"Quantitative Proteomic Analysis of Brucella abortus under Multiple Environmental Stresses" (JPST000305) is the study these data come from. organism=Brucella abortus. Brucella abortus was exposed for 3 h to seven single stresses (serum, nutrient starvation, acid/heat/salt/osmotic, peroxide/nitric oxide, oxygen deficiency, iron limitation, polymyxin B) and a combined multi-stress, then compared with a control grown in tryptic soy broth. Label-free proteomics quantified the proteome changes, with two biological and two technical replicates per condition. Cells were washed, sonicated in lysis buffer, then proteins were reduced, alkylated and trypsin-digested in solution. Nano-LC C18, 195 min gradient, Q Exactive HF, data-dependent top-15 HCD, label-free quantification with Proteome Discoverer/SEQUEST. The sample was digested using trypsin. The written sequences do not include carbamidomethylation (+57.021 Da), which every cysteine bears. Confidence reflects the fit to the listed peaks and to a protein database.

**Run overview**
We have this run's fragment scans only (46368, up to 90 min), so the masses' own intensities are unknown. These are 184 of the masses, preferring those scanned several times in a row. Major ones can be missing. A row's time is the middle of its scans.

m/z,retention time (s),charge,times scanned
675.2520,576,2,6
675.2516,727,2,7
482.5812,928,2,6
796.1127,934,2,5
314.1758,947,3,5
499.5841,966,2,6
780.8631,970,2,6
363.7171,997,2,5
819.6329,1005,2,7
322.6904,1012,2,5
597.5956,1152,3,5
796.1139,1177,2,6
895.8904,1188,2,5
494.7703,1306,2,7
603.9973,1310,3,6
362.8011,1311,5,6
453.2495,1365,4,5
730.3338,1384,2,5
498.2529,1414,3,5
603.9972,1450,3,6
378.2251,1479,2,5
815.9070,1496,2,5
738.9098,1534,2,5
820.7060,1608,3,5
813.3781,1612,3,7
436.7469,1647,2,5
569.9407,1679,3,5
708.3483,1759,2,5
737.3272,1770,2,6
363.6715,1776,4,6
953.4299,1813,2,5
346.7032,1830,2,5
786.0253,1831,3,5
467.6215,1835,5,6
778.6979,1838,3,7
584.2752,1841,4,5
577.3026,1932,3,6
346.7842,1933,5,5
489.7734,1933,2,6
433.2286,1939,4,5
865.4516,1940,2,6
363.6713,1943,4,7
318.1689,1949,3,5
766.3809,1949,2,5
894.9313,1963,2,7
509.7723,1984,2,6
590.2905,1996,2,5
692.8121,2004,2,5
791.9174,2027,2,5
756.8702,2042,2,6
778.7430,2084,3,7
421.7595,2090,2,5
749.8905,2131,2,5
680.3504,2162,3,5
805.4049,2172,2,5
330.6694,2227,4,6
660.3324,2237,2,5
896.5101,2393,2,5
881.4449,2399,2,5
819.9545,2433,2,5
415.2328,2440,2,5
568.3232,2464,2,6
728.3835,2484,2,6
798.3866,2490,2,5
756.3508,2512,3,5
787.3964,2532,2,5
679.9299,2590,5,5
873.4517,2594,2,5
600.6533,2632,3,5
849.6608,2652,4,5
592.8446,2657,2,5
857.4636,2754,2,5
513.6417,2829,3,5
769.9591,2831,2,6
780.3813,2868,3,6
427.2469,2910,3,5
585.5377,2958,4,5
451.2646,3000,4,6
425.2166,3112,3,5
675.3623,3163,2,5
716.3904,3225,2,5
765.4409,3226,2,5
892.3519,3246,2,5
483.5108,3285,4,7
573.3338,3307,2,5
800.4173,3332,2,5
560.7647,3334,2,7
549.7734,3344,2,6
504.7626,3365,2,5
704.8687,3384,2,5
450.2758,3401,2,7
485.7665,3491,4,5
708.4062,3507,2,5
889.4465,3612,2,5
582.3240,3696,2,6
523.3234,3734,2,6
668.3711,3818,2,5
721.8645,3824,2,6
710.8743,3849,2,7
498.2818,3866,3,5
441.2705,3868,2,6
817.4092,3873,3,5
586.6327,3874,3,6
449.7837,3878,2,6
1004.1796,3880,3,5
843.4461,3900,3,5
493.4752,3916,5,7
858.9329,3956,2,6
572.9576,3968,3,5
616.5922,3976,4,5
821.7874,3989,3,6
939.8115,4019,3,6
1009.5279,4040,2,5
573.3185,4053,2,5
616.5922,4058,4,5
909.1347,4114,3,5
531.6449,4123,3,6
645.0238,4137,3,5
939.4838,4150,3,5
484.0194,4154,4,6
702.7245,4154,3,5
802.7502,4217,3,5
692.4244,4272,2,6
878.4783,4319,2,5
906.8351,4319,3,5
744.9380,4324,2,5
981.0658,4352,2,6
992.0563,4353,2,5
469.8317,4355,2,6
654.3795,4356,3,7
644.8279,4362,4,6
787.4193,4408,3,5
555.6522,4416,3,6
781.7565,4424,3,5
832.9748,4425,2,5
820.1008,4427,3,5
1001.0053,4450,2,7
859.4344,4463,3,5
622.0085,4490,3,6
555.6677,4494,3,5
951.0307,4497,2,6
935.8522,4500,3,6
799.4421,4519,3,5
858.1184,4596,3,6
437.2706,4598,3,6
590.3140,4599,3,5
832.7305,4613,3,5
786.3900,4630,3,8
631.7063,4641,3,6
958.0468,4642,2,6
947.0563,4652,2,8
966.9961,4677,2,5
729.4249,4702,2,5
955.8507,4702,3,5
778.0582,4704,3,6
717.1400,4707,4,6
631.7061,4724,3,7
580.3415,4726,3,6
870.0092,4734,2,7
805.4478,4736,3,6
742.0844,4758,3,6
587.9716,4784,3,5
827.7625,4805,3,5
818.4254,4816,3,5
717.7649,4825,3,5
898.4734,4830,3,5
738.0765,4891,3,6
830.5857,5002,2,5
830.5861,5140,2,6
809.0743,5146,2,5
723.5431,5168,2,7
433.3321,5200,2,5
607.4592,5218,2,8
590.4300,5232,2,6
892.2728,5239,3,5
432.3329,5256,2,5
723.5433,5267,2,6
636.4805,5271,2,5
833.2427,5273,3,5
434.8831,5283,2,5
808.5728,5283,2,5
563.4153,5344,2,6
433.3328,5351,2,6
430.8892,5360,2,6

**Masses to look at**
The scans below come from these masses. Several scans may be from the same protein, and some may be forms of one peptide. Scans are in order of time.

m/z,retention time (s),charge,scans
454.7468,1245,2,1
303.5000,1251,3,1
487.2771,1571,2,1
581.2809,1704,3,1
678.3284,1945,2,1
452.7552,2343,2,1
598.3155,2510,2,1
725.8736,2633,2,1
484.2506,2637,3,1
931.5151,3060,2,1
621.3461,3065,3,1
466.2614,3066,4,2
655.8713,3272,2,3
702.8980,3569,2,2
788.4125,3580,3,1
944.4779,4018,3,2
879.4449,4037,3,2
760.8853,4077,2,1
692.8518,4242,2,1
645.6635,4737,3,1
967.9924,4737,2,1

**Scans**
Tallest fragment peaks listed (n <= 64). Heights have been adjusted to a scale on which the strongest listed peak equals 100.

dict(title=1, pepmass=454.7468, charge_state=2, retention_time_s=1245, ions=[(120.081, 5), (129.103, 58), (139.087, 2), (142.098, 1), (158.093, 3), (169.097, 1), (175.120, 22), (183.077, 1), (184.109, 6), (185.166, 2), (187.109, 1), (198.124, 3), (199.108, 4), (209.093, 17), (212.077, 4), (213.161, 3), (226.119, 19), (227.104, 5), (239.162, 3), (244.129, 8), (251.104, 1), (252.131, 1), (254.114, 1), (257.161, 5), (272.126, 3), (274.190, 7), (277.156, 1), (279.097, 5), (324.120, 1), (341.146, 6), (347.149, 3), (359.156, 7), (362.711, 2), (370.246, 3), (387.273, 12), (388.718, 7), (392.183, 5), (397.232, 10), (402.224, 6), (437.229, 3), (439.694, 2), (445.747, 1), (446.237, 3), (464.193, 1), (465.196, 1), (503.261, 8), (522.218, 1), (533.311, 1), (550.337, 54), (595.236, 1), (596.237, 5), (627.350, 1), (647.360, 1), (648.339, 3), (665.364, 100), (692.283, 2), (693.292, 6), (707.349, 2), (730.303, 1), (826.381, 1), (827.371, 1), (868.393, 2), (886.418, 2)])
Fragment annotation:
- 158.09: y1-NH3
- 175.12: y1
- 185.17: internal-IV-CO
- 213.16: internal-IV
- 226.12: b2-H2O
- 227.10: b2-NH3
- 244.13: b2
- 251.10: internal-DY-CO
- 257.16: y2-NH3
- 274.19: y2
- 277.16: internal-YI
- 279.10: internal-DY
- 341.15: b3-H2O
- 359.16: b3
- 370.25: y3-NH3
- 387.27: y3
- 388.72: y6-NH3(2+)
- 392.18: internal-DYI
- 397.23: y6(2+)
- 445.75: parent-H2O(2+)
- 446.24: parent-NH3(2+)
- 522.22: b4
- 533.31: y4-NH3
- 550.34: y4
- 647.36: y5-H2O
- 648.34: y5-NH3
- 665.36: y5
Top candidate: DKDYIVR (0.99)

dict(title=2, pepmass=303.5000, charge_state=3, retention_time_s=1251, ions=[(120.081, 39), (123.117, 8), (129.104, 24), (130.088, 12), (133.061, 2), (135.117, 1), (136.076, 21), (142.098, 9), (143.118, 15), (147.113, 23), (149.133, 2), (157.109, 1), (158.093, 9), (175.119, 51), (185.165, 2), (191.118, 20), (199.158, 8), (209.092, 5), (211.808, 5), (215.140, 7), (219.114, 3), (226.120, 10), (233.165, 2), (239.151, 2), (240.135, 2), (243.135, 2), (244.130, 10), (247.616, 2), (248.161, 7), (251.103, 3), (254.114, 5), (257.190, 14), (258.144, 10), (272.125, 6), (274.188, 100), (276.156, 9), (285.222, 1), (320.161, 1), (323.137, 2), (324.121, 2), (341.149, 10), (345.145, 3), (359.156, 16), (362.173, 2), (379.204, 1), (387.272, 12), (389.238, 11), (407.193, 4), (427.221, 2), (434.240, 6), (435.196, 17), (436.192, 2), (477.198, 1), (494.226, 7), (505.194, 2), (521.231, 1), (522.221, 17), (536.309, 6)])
The same neutral mass as scan 1, in a different charge state and at about the same time. Recurring here: that scan's b2, b3, b4, y1, y2 and y3.
Fragment annotation:
- 136.08: immonium Y
- 157.11: y1-H2O
- 158.09: y1-NH3
- 175.12: y1
- 226.12: b2-H2O
- 244.13: b2
- 274.19: y2
- 341.15: b3-H2O
- 359.16: b3
- 387.27: y3
- 407.19: internal-KDY
- 494.23: a4
- 505.19: b4-NH3
- 522.22: b4
Top candidate: DKDYIVR (0.99)

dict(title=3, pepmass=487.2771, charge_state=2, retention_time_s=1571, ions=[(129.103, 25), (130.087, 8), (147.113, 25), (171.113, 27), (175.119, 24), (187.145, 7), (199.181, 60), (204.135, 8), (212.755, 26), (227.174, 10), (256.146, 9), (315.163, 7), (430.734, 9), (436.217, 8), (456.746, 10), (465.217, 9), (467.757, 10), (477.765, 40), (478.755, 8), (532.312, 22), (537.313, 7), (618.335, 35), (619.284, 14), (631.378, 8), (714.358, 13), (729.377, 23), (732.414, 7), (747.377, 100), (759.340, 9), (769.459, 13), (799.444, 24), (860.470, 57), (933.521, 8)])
Fragment annotation:
- 129.10: y1-H2O
- 130.09: y1-NH3
- 147.11: y1
- 199.18: a2
- 227.17: b2
- 430.73: y8(2+)
- 714.36: b7
- 747.38: y7
- 860.47: y8
Top candidate: LLEAAGHLK with a sodium ion in place of a proton (+21.982 Da) (unlocalised) (0.90)

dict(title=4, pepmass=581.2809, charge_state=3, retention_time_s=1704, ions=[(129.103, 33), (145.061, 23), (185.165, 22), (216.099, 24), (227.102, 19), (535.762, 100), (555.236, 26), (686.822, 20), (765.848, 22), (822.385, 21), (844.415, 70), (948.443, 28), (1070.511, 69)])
Fragment annotation:
- 129.10: y1-H2O
- 227.10: internal-PE
- 535.76: y9(2+)
- 555.24: b5-H2O
- 844.42: y7
- 1070.51: y9
Top candidate: QELSDVPEGPEREEK (0.60)

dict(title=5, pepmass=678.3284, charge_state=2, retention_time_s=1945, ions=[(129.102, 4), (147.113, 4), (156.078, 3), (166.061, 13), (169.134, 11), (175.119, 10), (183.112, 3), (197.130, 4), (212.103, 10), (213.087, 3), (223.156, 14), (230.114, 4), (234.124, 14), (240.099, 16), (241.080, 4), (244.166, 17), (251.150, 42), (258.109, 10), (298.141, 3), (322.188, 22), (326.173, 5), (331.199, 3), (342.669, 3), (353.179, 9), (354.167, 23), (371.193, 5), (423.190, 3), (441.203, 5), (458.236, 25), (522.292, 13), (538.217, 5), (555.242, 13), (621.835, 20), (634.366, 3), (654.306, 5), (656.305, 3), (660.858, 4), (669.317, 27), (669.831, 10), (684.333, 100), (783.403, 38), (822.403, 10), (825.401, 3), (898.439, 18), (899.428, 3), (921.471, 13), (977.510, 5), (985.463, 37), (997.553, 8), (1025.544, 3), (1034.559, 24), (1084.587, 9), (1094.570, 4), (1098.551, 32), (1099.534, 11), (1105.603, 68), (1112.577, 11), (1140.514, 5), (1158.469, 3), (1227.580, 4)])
Fragment annotation:
- 169.13: internal-VP-CO
- 175.12: y1
- 197.13: internal-VP
- 230.11: a2
- 240.10: b2-H2O
- 241.08: b2-NH3
- 258.11: b2
- 326.17: internal-VPE
- 342.67: y6(2+)
- 353.18: b3-H2O
- 354.17: b3-NH3
- 371.19: b3
- 441.20: b4-NH3
- 458.24: y4
- 555.24: b5-H2O
- 654.31: b6-H2O
- 669.32: parent-H2O(2+)
- 684.33: y6
- 783.40: y7
- 898.44: y8
- 985.46: y9
- 1098.55: y10
- 1227.58: y11
Top candidate: QELSDVPEGPER (0.99)

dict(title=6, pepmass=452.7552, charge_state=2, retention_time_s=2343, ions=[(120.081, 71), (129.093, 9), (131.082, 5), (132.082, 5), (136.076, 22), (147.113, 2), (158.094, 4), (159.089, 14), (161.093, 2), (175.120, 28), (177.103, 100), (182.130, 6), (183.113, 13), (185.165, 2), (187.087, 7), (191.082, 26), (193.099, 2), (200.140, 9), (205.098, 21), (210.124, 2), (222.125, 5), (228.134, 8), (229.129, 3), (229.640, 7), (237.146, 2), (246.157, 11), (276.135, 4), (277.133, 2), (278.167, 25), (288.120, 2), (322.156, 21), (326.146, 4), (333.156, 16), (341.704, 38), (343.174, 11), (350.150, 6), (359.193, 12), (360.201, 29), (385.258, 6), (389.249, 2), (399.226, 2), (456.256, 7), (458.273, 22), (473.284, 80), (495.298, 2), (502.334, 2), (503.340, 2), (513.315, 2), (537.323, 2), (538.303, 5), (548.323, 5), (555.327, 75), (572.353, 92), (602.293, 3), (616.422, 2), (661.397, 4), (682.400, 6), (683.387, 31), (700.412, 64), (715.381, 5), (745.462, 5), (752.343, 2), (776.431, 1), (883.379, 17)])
Fragment annotation:
- 120.08: immonium F
- 158.09: y1-NH3
- 175.12: y1
- 177.10: a2
- 187.09: b2-H2O
- 200.14: internal-QV-CO
- 205.10: b2
- 228.13: internal-QV
- 229.13: y2-NH3
- 237.15: y4(2+)
- 246.16: y2
- 276.14: internal-FQ
- 278.17: y5-NH3(2+)
- 333.16: b3
- 343.17: y3-NH3
- 360.20: y3
- 456.26: y4-NH3
- 473.28: y4
- 555.33: y5-NH3
- 572.35: y5
- 683.39: y6-NH3
- 700.41: y6
Top candidate: GFQVLNAR (0.99)

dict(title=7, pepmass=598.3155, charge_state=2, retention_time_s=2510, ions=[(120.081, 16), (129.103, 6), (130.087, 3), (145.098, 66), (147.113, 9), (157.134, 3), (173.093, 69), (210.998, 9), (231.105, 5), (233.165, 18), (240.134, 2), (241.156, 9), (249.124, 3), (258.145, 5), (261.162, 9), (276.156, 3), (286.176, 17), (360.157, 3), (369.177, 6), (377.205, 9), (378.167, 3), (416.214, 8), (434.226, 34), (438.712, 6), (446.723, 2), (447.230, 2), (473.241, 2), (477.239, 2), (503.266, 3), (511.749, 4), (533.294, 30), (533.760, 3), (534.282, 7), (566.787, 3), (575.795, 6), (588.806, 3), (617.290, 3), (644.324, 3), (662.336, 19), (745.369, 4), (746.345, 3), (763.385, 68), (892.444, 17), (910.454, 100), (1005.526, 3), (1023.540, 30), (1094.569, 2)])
Fragment annotation:
- 120.08: immonium F
- 129.10: y1-H2O
- 130.09: y1-NH3
- 145.10: a2
- 147.11: y1
- 173.09: b2
- 233.17: internal-IF-CO
- 249.12: internal-FT
- 258.15: y2-H2O
- 261.16: internal-IF
- 276.16: y2
- 286.18: b3
- 360.16: internal-FTE-H2O
- 377.21: y3
- 378.17: internal-FTE
- 416.21: y4-H2O
- 434.23: y4
- 446.72: y8-H2O(2+)
- 477.24: internal-FTEV
- 503.27: y9-H2O(2+)
- 533.29: y5
- 644.32: y6-H2O
- 662.34: y6
- 745.37: y7-H2O
- 763.39: y7
- 892.44: y8-H2O
- 910.45: y8
- 1005.53: y9-H2O
- 1023.54: y9
- 1094.57: y10
Top candidate: TAIFTEVGTEK (0.99)

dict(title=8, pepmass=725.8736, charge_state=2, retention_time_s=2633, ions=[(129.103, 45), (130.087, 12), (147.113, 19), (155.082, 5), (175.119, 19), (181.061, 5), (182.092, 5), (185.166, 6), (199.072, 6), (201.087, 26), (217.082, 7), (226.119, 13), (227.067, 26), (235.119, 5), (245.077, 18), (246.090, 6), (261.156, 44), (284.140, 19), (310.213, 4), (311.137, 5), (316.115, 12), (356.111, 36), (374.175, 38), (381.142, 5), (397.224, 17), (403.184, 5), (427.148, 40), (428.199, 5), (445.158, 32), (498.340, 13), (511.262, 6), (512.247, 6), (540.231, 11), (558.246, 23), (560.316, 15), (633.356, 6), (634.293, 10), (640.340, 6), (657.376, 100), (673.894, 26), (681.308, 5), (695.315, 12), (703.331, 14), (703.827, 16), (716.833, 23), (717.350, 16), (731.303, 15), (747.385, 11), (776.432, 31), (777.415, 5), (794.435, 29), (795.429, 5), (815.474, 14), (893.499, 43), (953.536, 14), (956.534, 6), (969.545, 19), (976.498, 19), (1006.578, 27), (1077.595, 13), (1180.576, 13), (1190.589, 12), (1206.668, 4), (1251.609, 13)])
Fragment annotation:
- 129.10: y1-H2O
- 130.09: y1-NH3
- 147.11: y1
- 201.09: internal-EA
- 217.08: a2
- 227.07: b2-H2O
- 235.12: internal-HP
- 245.08: b2
- 261.16: y2
- 284.14: internal-PW
- 316.12: internal-DEA
- 356.11: b3-H2O
- 397.22: internal-PWI
- 427.15: b4-H2O
- 445.16: b4
- 540.23: b5-H2O
- 558.25: b5
- 560.32: y4
- 640.34: y5-NH3
- 657.38: y5
- 717.35: parent-NH3(2+)
- 777.42: y6-NH3
- 794.44: y6
- 893.50: y7
- 1006.58: y8
- 1190.59: b10
- 1206.67: y10
Top candidate: EDEAIVHPWINK (0.99)

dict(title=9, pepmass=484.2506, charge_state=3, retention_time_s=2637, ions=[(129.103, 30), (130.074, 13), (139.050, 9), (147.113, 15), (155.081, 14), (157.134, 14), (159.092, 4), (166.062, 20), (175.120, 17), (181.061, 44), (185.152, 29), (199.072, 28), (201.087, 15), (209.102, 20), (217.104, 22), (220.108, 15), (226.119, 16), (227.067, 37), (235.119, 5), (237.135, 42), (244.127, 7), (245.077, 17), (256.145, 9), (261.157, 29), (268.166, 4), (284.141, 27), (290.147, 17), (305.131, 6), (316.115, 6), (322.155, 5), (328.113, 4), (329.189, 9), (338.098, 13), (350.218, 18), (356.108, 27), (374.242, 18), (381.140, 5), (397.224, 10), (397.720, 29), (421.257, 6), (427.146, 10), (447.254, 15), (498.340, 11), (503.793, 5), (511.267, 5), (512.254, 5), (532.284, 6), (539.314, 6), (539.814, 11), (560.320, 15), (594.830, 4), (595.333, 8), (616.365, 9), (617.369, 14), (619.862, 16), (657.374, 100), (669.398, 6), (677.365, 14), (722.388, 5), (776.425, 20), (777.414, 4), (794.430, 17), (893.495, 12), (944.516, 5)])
The same neutral mass as scan 8, at another charge and at about the same time. The peaks in common include that scan's b2, y1, y2, y4, y5, y6 and y7.
Fragment annotation:
- 129.10: y1-H2O
- 147.11: y1
- 159.09: immonium W
- 227.07: b2-H2O
- 244.13: y2-NH3
- 245.08: b2
- 261.16: y2
- 316.12: internal-DEA
- 329.19: y5(2+)
- 350.22: internal-IVH
- 356.11: b3-H2O
- 374.24: y3
- 397.22: internal-PWI
- 397.72: y6(2+)
- 421.26: internal-AIVH
- 427.15: b4-H2O
- 447.25: y7(2+)
- 503.79: y8(2+)
- 511.27: internal-PWIN
- 539.31: y9(2+)
- 560.32: y4
- 594.83: y10-H2O(2+)
- 657.37: y5
- 794.43: y6
- 893.50: y7
Top candidate: EDEAIVHPWINK (0.99)

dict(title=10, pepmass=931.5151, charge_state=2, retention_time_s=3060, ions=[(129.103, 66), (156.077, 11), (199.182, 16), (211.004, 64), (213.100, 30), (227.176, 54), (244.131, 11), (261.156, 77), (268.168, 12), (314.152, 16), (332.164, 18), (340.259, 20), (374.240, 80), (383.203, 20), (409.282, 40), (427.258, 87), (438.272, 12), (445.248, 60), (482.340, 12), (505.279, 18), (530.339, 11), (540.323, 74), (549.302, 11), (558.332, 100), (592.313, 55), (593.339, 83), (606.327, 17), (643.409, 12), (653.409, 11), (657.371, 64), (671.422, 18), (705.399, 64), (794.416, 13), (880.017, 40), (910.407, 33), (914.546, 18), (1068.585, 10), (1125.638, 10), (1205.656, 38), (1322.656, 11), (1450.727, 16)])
Relative to scan 8, this peptide measures about 411.28 Da heavier. Shared peaks include that scan's y2, y5 and y6.
Fragment annotation:
- 129.10: y1-H2O
- 244.13: y2-NH3
- 261.16: y2
- 374.24: y3
- 657.37: y5
- 794.42: y6
- 1068.59: b10
- 1205.66: b11
- 1450.73: y12
Top candidate: LGLKEDEAIVHPWINK (0.90)

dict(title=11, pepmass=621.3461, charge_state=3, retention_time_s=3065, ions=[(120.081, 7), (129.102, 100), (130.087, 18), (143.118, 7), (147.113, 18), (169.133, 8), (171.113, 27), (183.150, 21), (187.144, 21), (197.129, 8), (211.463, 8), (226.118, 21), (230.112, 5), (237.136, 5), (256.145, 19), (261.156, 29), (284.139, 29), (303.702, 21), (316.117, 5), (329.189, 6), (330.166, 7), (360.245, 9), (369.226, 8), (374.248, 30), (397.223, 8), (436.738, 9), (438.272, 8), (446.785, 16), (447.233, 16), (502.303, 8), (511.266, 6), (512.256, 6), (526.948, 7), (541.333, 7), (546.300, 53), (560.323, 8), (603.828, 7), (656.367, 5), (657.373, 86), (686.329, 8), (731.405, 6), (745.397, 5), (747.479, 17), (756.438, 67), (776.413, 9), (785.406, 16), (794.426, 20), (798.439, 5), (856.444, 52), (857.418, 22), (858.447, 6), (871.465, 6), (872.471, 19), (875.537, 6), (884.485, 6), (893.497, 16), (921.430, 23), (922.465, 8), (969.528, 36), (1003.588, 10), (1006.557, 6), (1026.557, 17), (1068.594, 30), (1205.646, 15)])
Same neutral mass as scan 10, in a different charge state and at about the same time. Shared peaks include scan 10's b10, b11, y2, y5 and y6.
Fragment annotation:
- 129.10: y1-H2O
- 130.09: y1-NH3
- 143.12: a2
- 147.11: y1
- 171.11: b2
- 261.16: y2
- 329.19: y5(2+)
- 397.22: internal-PWI
- 511.27: internal-PWIN
- 526.95: y13(3+)
- 541.33: b5
- 560.32: y4
- 603.83: y10(2+)
- 656.37: b6
- 657.37: y5
- 785.41: b7
- 794.43: y6
- 856.44: b8
- 858.45: b15(2+)
- 893.50: y7
- 969.53: b9
- 1068.59: b10
- 1205.65: b11
Top candidate: LGLKEDEAIVHPWINK (0.99)

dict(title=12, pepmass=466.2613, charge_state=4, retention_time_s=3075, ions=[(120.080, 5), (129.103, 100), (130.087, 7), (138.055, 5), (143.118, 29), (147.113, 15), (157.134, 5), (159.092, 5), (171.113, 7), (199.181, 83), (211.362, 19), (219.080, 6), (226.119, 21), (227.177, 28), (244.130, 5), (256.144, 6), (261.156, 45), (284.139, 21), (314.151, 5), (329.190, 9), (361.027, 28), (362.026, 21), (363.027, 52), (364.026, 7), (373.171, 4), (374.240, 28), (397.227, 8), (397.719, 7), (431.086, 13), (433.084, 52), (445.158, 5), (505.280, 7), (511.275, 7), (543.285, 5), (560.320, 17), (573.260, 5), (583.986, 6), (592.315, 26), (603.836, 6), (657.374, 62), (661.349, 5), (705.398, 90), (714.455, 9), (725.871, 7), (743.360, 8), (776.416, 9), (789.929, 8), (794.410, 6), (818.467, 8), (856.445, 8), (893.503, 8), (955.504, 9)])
Same neutral mass as scan 11, at another charge and at about the same time. The peaks in common include that scan's b8, y1, y2, y4, y5, y5(2+), y7 and y10(2+).
Fragment annotation:
- 129.10: y1-H2O
- 130.09: y1-NH3
- 143.12: a2
- 147.11: y1
- 159.09: immonium W
- 171.11: b2
- 244.13: y2-NH3
- 261.16: y2
- 329.19: y5(2+)
- 373.17: internal-KED
- 374.24: y3
- 397.23: internal-PWI
- 397.72: y6(2+)
- 445.16: internal-EDEA
- 560.32: y4
- 603.84: y10(2+)
- 657.37: y5
- 661.35: y11(2+)
- 725.87: y12(2+)
- 856.45: b8
- 893.50: y7
Top candidate: LGLKEDEAIVHPWINK (0.99)

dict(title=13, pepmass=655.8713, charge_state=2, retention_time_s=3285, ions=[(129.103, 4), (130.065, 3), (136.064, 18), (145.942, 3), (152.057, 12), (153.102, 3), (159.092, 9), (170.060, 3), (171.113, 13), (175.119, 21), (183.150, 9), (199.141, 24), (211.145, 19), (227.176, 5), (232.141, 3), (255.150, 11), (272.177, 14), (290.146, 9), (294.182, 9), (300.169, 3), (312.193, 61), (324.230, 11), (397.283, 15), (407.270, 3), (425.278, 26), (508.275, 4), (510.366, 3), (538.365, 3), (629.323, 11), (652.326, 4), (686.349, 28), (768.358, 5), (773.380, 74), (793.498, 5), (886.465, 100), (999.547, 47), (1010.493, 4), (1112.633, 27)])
Fragment annotation:
- 171.11: a2
- 175.12: y1
- 183.15: internal-PL-CO
- 211.15: internal-PL
- 227.18: internal-LI
- 290.15: y2
- 294.18: b3-H2O
- 312.19: b3
- 324.23: internal-PLI
- 397.28: a4
- 407.27: b4-H2O
- 425.28: b4
- 510.37: a5
- 538.37: b5
- 629.32: y5
- 686.35: y6
- 773.38: y7
- 886.47: y8
- 999.55: y9
- 1112.63: y10
Top candidate: TPLIISGPLEDR (0.99)

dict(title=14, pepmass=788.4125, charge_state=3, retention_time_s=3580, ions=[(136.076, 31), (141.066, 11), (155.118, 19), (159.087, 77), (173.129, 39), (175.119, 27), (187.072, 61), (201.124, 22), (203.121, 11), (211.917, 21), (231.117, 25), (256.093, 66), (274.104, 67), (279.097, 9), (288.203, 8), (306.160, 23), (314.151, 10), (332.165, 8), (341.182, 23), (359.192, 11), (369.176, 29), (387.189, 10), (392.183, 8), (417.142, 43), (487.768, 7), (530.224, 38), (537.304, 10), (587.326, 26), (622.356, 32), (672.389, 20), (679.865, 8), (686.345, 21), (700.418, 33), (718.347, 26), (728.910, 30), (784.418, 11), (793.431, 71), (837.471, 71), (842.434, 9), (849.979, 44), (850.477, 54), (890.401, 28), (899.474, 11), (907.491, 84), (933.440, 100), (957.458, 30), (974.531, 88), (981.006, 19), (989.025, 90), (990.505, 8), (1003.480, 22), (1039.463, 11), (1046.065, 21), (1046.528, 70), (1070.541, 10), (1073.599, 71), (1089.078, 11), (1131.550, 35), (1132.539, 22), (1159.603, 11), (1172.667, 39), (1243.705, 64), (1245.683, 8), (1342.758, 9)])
Fragment annotation:
- 136.08: immonium Y
- 173.13: internal-SL-CO
- 175.12: y1
- 187.07: b2
- 201.12: internal-SL
- 256.09: b3-H2O
- 274.10: b3
- 279.10: internal-YD
- 288.20: y2
- 359.19: a4
- 369.18: b4-H2O
- 387.19: b4
- 392.18: internal-LYD
- 487.77: y8(2+)
- 537.30: y9(2+)
- 587.33: y5
- 622.36: y11(2+)
- 700.42: y6
- 728.91: y13(2+)
- 793.43: y14(2+)
- 837.47: y7
- 849.98: y15(2+)
- 850.48: y15(2+) 13C
- 907.49: y16(2+)
- 974.53: y8
- 989.03: y17(2+)
- 1073.60: y9
- 1089.08: y19(2+)
- 1172.67: y10
- 1243.71: y11
Top candidate: GESLYDIENVAVVHHLNNALR (0.99)

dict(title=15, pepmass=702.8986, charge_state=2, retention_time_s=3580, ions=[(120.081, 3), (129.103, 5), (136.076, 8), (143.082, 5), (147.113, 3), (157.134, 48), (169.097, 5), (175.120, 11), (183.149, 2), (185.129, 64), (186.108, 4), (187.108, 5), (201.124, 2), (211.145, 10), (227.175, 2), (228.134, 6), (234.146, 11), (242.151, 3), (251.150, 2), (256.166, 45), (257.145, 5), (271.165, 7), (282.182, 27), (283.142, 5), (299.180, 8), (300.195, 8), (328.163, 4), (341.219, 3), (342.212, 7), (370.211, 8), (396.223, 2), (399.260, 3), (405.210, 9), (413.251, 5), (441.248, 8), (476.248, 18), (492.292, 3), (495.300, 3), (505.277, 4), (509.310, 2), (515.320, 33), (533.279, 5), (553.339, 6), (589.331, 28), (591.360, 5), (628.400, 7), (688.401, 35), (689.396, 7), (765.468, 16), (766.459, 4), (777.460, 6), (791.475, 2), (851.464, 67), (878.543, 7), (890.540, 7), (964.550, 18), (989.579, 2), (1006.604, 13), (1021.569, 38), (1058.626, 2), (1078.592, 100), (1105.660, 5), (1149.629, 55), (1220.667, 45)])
Fragment annotation:
- 136.08: immonium Y
- 143.08: internal-AA
- 157.13: a2
- 175.12: y1
- 185.13: b2
- 228.13: internal-GGL
- 256.17: b3
- 405.21: y3
- 413.25: a6
- 441.25: b6
- 476.25: y4
- 589.33: y5
- 688.40: y6
- 851.46: y7
- 964.55: y8
- 1021.57: y9
- 1078.59: y10
- 1149.63: y11
- 1220.67: y12
Top candidate: ALAAGGLYVLATER (0.99)
Probable co-eluting peptide: VSLVQIHLPALSK [z=2] - y1 147.11, b2 187.11, y2 234.15, b3 300.20, b4 399.26, y5 515.32, y6 628.40, y7 765.47, b7 777.46, y8 878.54, y9 1006.60

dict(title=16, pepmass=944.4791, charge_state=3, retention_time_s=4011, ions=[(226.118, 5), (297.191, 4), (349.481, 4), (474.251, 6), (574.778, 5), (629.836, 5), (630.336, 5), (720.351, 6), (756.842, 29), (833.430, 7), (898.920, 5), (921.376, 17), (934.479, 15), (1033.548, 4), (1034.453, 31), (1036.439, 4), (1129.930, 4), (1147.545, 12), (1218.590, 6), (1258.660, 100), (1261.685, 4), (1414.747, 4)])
Fragment annotation:
- 226.12: internal-PGA
- 629.84: y13(2+)
- 630.34: y13(2+) 13C
- 720.35: y7
- 833.43: y8
- 921.38: b7
- 934.48: y9
- 1033.55: y10
- 1034.45: b8
- 1147.55: b9
- 1218.59: b10
- 1258.66: y13
- 1414.75: y15
Top candidate: YHEQEAYIIAQAGVPGAVTIATNMAGR (0.90)

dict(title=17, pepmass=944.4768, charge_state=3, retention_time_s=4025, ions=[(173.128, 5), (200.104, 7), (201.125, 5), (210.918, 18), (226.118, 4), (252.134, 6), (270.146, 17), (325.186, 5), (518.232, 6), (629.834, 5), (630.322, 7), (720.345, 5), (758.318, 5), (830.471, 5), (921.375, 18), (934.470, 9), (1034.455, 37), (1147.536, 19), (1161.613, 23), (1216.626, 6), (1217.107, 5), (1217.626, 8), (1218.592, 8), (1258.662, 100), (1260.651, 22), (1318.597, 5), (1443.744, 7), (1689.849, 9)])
The same precursor as scan 16 and at about the same time. Recurring here: scan 16's b7, b8, b9, b10, y7, y9, y13 and y13(2+).
Fragment annotation:
- 173.13: internal-VT-CO
- 200.10: internal-AQ
- 201.13: internal-VT
- 226.12: internal-PGA
- 325.19: internal-AGVP
- 629.83: y13(2+)
- 720.35: y7
- 758.32: b6
- 921.38: b7
- 934.47: y9
- 1034.46: b8
- 1147.54: b9
- 1161.61: y12
- 1218.59: b10
- 1258.66: y13
Top candidate: YHEQEAYIIAQAGVPGAVTIATNMAGR (0.90)

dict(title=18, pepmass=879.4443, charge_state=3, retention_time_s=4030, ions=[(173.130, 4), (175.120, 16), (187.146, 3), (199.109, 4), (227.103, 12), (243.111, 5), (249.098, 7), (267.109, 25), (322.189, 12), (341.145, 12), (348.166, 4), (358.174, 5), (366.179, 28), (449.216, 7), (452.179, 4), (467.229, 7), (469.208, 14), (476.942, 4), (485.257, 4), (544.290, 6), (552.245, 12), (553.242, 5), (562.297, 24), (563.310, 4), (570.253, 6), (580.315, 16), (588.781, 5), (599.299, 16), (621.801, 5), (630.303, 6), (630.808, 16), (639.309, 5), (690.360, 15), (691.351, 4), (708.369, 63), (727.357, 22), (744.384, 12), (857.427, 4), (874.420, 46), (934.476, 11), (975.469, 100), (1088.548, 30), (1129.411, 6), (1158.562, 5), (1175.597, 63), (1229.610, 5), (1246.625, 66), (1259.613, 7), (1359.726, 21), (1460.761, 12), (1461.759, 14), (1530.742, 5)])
Fragment annotation:
- 175.12: y1
- 199.11: internal-PE-CO
- 227.10: internal-PE
- 243.11: internal-NQ
- 249.10: b2-H2O
- 267.11: b2
- 322.19: y2
- 341.15: internal-PEN
- 348.17: b3-H2O
- 366.18: b3
- 449.22: b4-H2O
- 467.23: b4
- 469.21: internal-QPEN
- 485.26: y3
- 553.24: internal-FQNY
- 562.30: b5-H2O
- 570.25: internal-PENQT
- 580.32: b5
- 588.78: b10(2+)
- 599.30: y4
- 630.30: b11-H2O(2+)
- 630.81: b11-NH3(2+)
- 639.31: b11(2+)
- 690.36: b6-H2O
- 691.35: b6-NH3
- 708.37: b6
- 727.36: y5
- 874.42: y6
- 934.48: b8
- 975.47: y7
- 1088.55: y8
- 1158.56: b10-H2O
- 1175.60: y9
- 1229.61: y10-NH3
- 1246.63: y10
- 1259.61: b11-H2O
- 1359.73: y11
- 1460.76: y12
- 1461.76: b13
- 1530.74: b14-H2O
Top candidate: EHVTIQPENQTLASITFQNYFR (0.99)

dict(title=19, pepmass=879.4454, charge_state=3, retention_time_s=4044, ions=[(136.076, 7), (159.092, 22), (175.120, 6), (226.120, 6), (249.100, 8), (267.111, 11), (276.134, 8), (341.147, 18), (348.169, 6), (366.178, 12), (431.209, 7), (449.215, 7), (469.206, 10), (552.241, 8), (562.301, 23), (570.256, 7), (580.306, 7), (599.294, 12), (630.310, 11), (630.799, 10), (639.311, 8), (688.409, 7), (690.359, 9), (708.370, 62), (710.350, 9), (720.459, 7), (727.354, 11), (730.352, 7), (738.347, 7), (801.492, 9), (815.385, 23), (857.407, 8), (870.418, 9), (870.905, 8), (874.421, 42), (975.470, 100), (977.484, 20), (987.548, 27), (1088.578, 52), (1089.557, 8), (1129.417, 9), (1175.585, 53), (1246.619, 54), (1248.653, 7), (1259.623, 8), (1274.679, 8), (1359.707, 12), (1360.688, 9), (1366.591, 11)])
Same precursor as scan 18 and at about the same time. Recurring here: scan 18's y1, y4, y5, y6, y7, y9, y10 and y11.
Fragment annotation:
- 136.08: immonium Y
- 175.12: y1
- 226.12: internal-QP
- 249.10: b2-H2O
- 267.11: b2
- 276.13: internal-FQ
- 341.15: internal-PEN
- 348.17: b3-H2O
- 366.18: b3
- 449.22: b4-H2O
- 469.21: internal-QPEN
- 562.30: b5-H2O
- 570.26: internal-PENQT
- 580.31: b5
- 599.29: y4
- 630.31: b11-H2O(2+)
- 630.80: b11-NH3(2+)
- 639.31: b11(2+)
- 690.36: b6-H2O
- 708.37: b6
- 727.35: y5
- 874.42: y6
- 975.47: y7
- 1175.59: y9
- 1246.62: y10
- 1359.71: y11
Top candidate: EHVTIQPENQTLASITFQNYFR (0.99)

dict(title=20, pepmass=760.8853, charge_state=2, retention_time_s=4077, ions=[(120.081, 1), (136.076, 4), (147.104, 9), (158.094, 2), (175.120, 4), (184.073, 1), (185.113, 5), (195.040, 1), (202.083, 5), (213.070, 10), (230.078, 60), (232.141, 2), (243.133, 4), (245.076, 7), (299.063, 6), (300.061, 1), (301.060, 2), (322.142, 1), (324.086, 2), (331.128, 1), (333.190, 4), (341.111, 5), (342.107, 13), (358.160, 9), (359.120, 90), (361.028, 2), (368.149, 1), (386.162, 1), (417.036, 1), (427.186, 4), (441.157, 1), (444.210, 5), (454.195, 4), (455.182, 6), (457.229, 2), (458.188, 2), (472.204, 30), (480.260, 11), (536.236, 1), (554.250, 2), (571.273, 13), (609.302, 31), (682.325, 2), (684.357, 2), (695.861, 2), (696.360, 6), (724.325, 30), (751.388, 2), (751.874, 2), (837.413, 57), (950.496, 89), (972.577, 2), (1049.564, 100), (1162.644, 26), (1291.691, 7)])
Fragment annotation:
- 120.08: immonium F
- 158.09: y1-NH3
- 175.12: y1
- 202.08: a2
- 230.08: b2
- 232.14: y2
- 243.13: internal-EI
- 245.08: internal-DE
- 331.13: a3
- 333.19: y3
- 341.11: b3-H2O
- 358.16: internal-DEI
- 359.12: b3
- 444.21: a4
- 454.20: b4-H2O
- 455.18: b4-NH3
- 457.23: internal-DEIV
- 472.20: b4
- 480.26: y4
- 554.25: b5-NH3
- 571.27: b5
- 609.30: y5
- 684.36: b6
- 724.33: y6
- 751.87: parent-H2O(2+)
- 837.41: y7
- 950.50: y8
- 1049.56: y9
- 1162.64: y10
- 1291.69: y11
Top candidate: NDEIVIIDEFTGR (0.99)

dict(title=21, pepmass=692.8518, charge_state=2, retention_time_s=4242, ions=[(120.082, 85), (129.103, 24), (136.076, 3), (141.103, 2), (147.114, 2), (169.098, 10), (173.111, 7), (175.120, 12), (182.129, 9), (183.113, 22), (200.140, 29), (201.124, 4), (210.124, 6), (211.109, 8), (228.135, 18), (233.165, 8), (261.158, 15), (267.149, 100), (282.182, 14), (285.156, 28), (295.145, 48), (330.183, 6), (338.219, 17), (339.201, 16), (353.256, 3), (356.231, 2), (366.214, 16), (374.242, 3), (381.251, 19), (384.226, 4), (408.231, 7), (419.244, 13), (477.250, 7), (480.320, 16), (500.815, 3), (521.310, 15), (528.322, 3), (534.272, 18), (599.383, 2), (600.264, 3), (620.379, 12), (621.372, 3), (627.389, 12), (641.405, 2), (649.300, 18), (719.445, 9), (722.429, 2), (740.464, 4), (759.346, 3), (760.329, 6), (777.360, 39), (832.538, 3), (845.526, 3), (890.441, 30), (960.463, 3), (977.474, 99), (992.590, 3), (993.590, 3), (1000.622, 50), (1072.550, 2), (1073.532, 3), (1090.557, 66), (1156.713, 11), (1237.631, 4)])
Fragment annotation:
- 120.08: immonium F
- 175.12: y1
- 183.11: internal-LS-H2O
- 201.12: internal-LS
- 267.15: a2
- 295.15: b2
- 408.23: b3
- 419.24: y3
- 477.25: b4-H2O
- 534.27: y4
- 649.30: y5
- 759.35: y6-H2O
- 760.33: y6-NH3
- 777.36: y6
- 890.44: y7
- 977.47: y8
- 1072.55: y9-H2O
- 1073.53: y9-NH3
- 1090.56: y9
- 1237.63: y10
Top candidate: FFLSLQDDLMR (0.99)
Probable co-eluting peptide: QVGVPAIVVFLNK [z=2] - y1 147.11, b2 228.14, y2 261.16, b3 285.16, y3 374.24, b4 384.23, y4 521.31, y5 620.38, y6 719.45, y7 832.54, y9 1000.62, y11 1156.71

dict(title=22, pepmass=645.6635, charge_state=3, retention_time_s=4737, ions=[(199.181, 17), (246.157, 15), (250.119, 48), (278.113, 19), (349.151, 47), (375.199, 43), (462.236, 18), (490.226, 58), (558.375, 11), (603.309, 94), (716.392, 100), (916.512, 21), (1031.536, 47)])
Fragment annotation:
- 246.16: y2
- 250.12: a2
- 278.11: b2
- 349.15: b3
- 375.20: y3
- 462.24: b4
- 490.23: y4
- 603.31: y5
- 716.39: y6
- 916.51: y8
- 1031.54: y9
Top candidate: NYAIVDEVDSILIDEAR (0.99)

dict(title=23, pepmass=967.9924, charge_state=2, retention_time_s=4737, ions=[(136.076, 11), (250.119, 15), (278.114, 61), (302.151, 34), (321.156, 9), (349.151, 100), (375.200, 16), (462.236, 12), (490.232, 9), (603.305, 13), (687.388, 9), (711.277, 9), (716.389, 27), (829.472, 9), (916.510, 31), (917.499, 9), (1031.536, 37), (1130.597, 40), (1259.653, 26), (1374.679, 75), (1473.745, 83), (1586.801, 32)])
Same neutral mass as scan 22, at another charge and at about the same time. Recurring here: scan 22's b3, b4, y3, y4, y5, y6, y8 and y9.
Fragment annotation:
- 136.08: immonium Y
- 250.12: a2
- 278.11: b2
- 321.16: a3
- 349.15: b3
- 375.20: y3
- 462.24: b4
- 490.23: y4
- 603.31: y5
- 716.39: y6
- 829.47: y7
- 916.51: y8
- 1031.54: y9
- 1130.60: y10
- 1259.65: y11
- 1374.68: y12
- 1473.75: y13
Top candidate: NYAIVDEVDSILIDEAR (0.99)

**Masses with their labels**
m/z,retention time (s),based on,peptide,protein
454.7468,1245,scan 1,DKDYIVR,secA
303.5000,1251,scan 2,DKDYIVR,secA
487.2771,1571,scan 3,"LLEAAGHLK plus a sodium ion in place of a proton (+21.982 Da), site not determined",secA
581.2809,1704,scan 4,QELSDVPEGPEREEK (uncertain),"secA, if the peptide is right"
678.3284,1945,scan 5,QELSDVPEGPER,secA
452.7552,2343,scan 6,GFQVLNAR,secA
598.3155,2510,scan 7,TAIFTEVGTEK,secA
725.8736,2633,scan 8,EDEAIVHPWINK,secA
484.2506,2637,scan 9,EDEAIVHPWINK,secA
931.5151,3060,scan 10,LGLKEDEAIVHPWINK,secA
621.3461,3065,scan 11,LGLKEDEAIVHPWINK,secA
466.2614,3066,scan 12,LGLKEDEAIVHPWINK,secA
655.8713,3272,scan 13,TPLIISGPLEDR,secA
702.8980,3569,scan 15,ALAAGGLYVLATER,secA
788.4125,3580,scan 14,GESLYDIENVAVVHHLNNALR,secA
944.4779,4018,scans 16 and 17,YHEQEAYIIAQAGVPGAVTIATNMAGR,secA
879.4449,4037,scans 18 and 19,EHVTIQPENQTLASITFQNYFR,secA
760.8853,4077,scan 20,NDEIVIIDEFTGR,secA
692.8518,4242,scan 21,FFLSLQDDLMR,secA
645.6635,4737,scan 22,NYAIVDEVDSILIDEAR,secA
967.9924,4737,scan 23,NYAIVDEVDSILIDEAR,secA

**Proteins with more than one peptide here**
- Scans 1, 2, 3, 5, 6, 7, 8, 9, 10, 11, 12, 13, 14, 15, 16, 17, 18, 19, 20, 21, 22 and 23: 15 peptides of Protein translocase subunit SecA (secA, Q57AV4). These scans cover residues 206-234, 261-271, 275-304, 312-331, 350-371, 465-499, 515-526, 544-557, 582-592 and 606-621 of its 906 residues. Scan 4 may belong here too.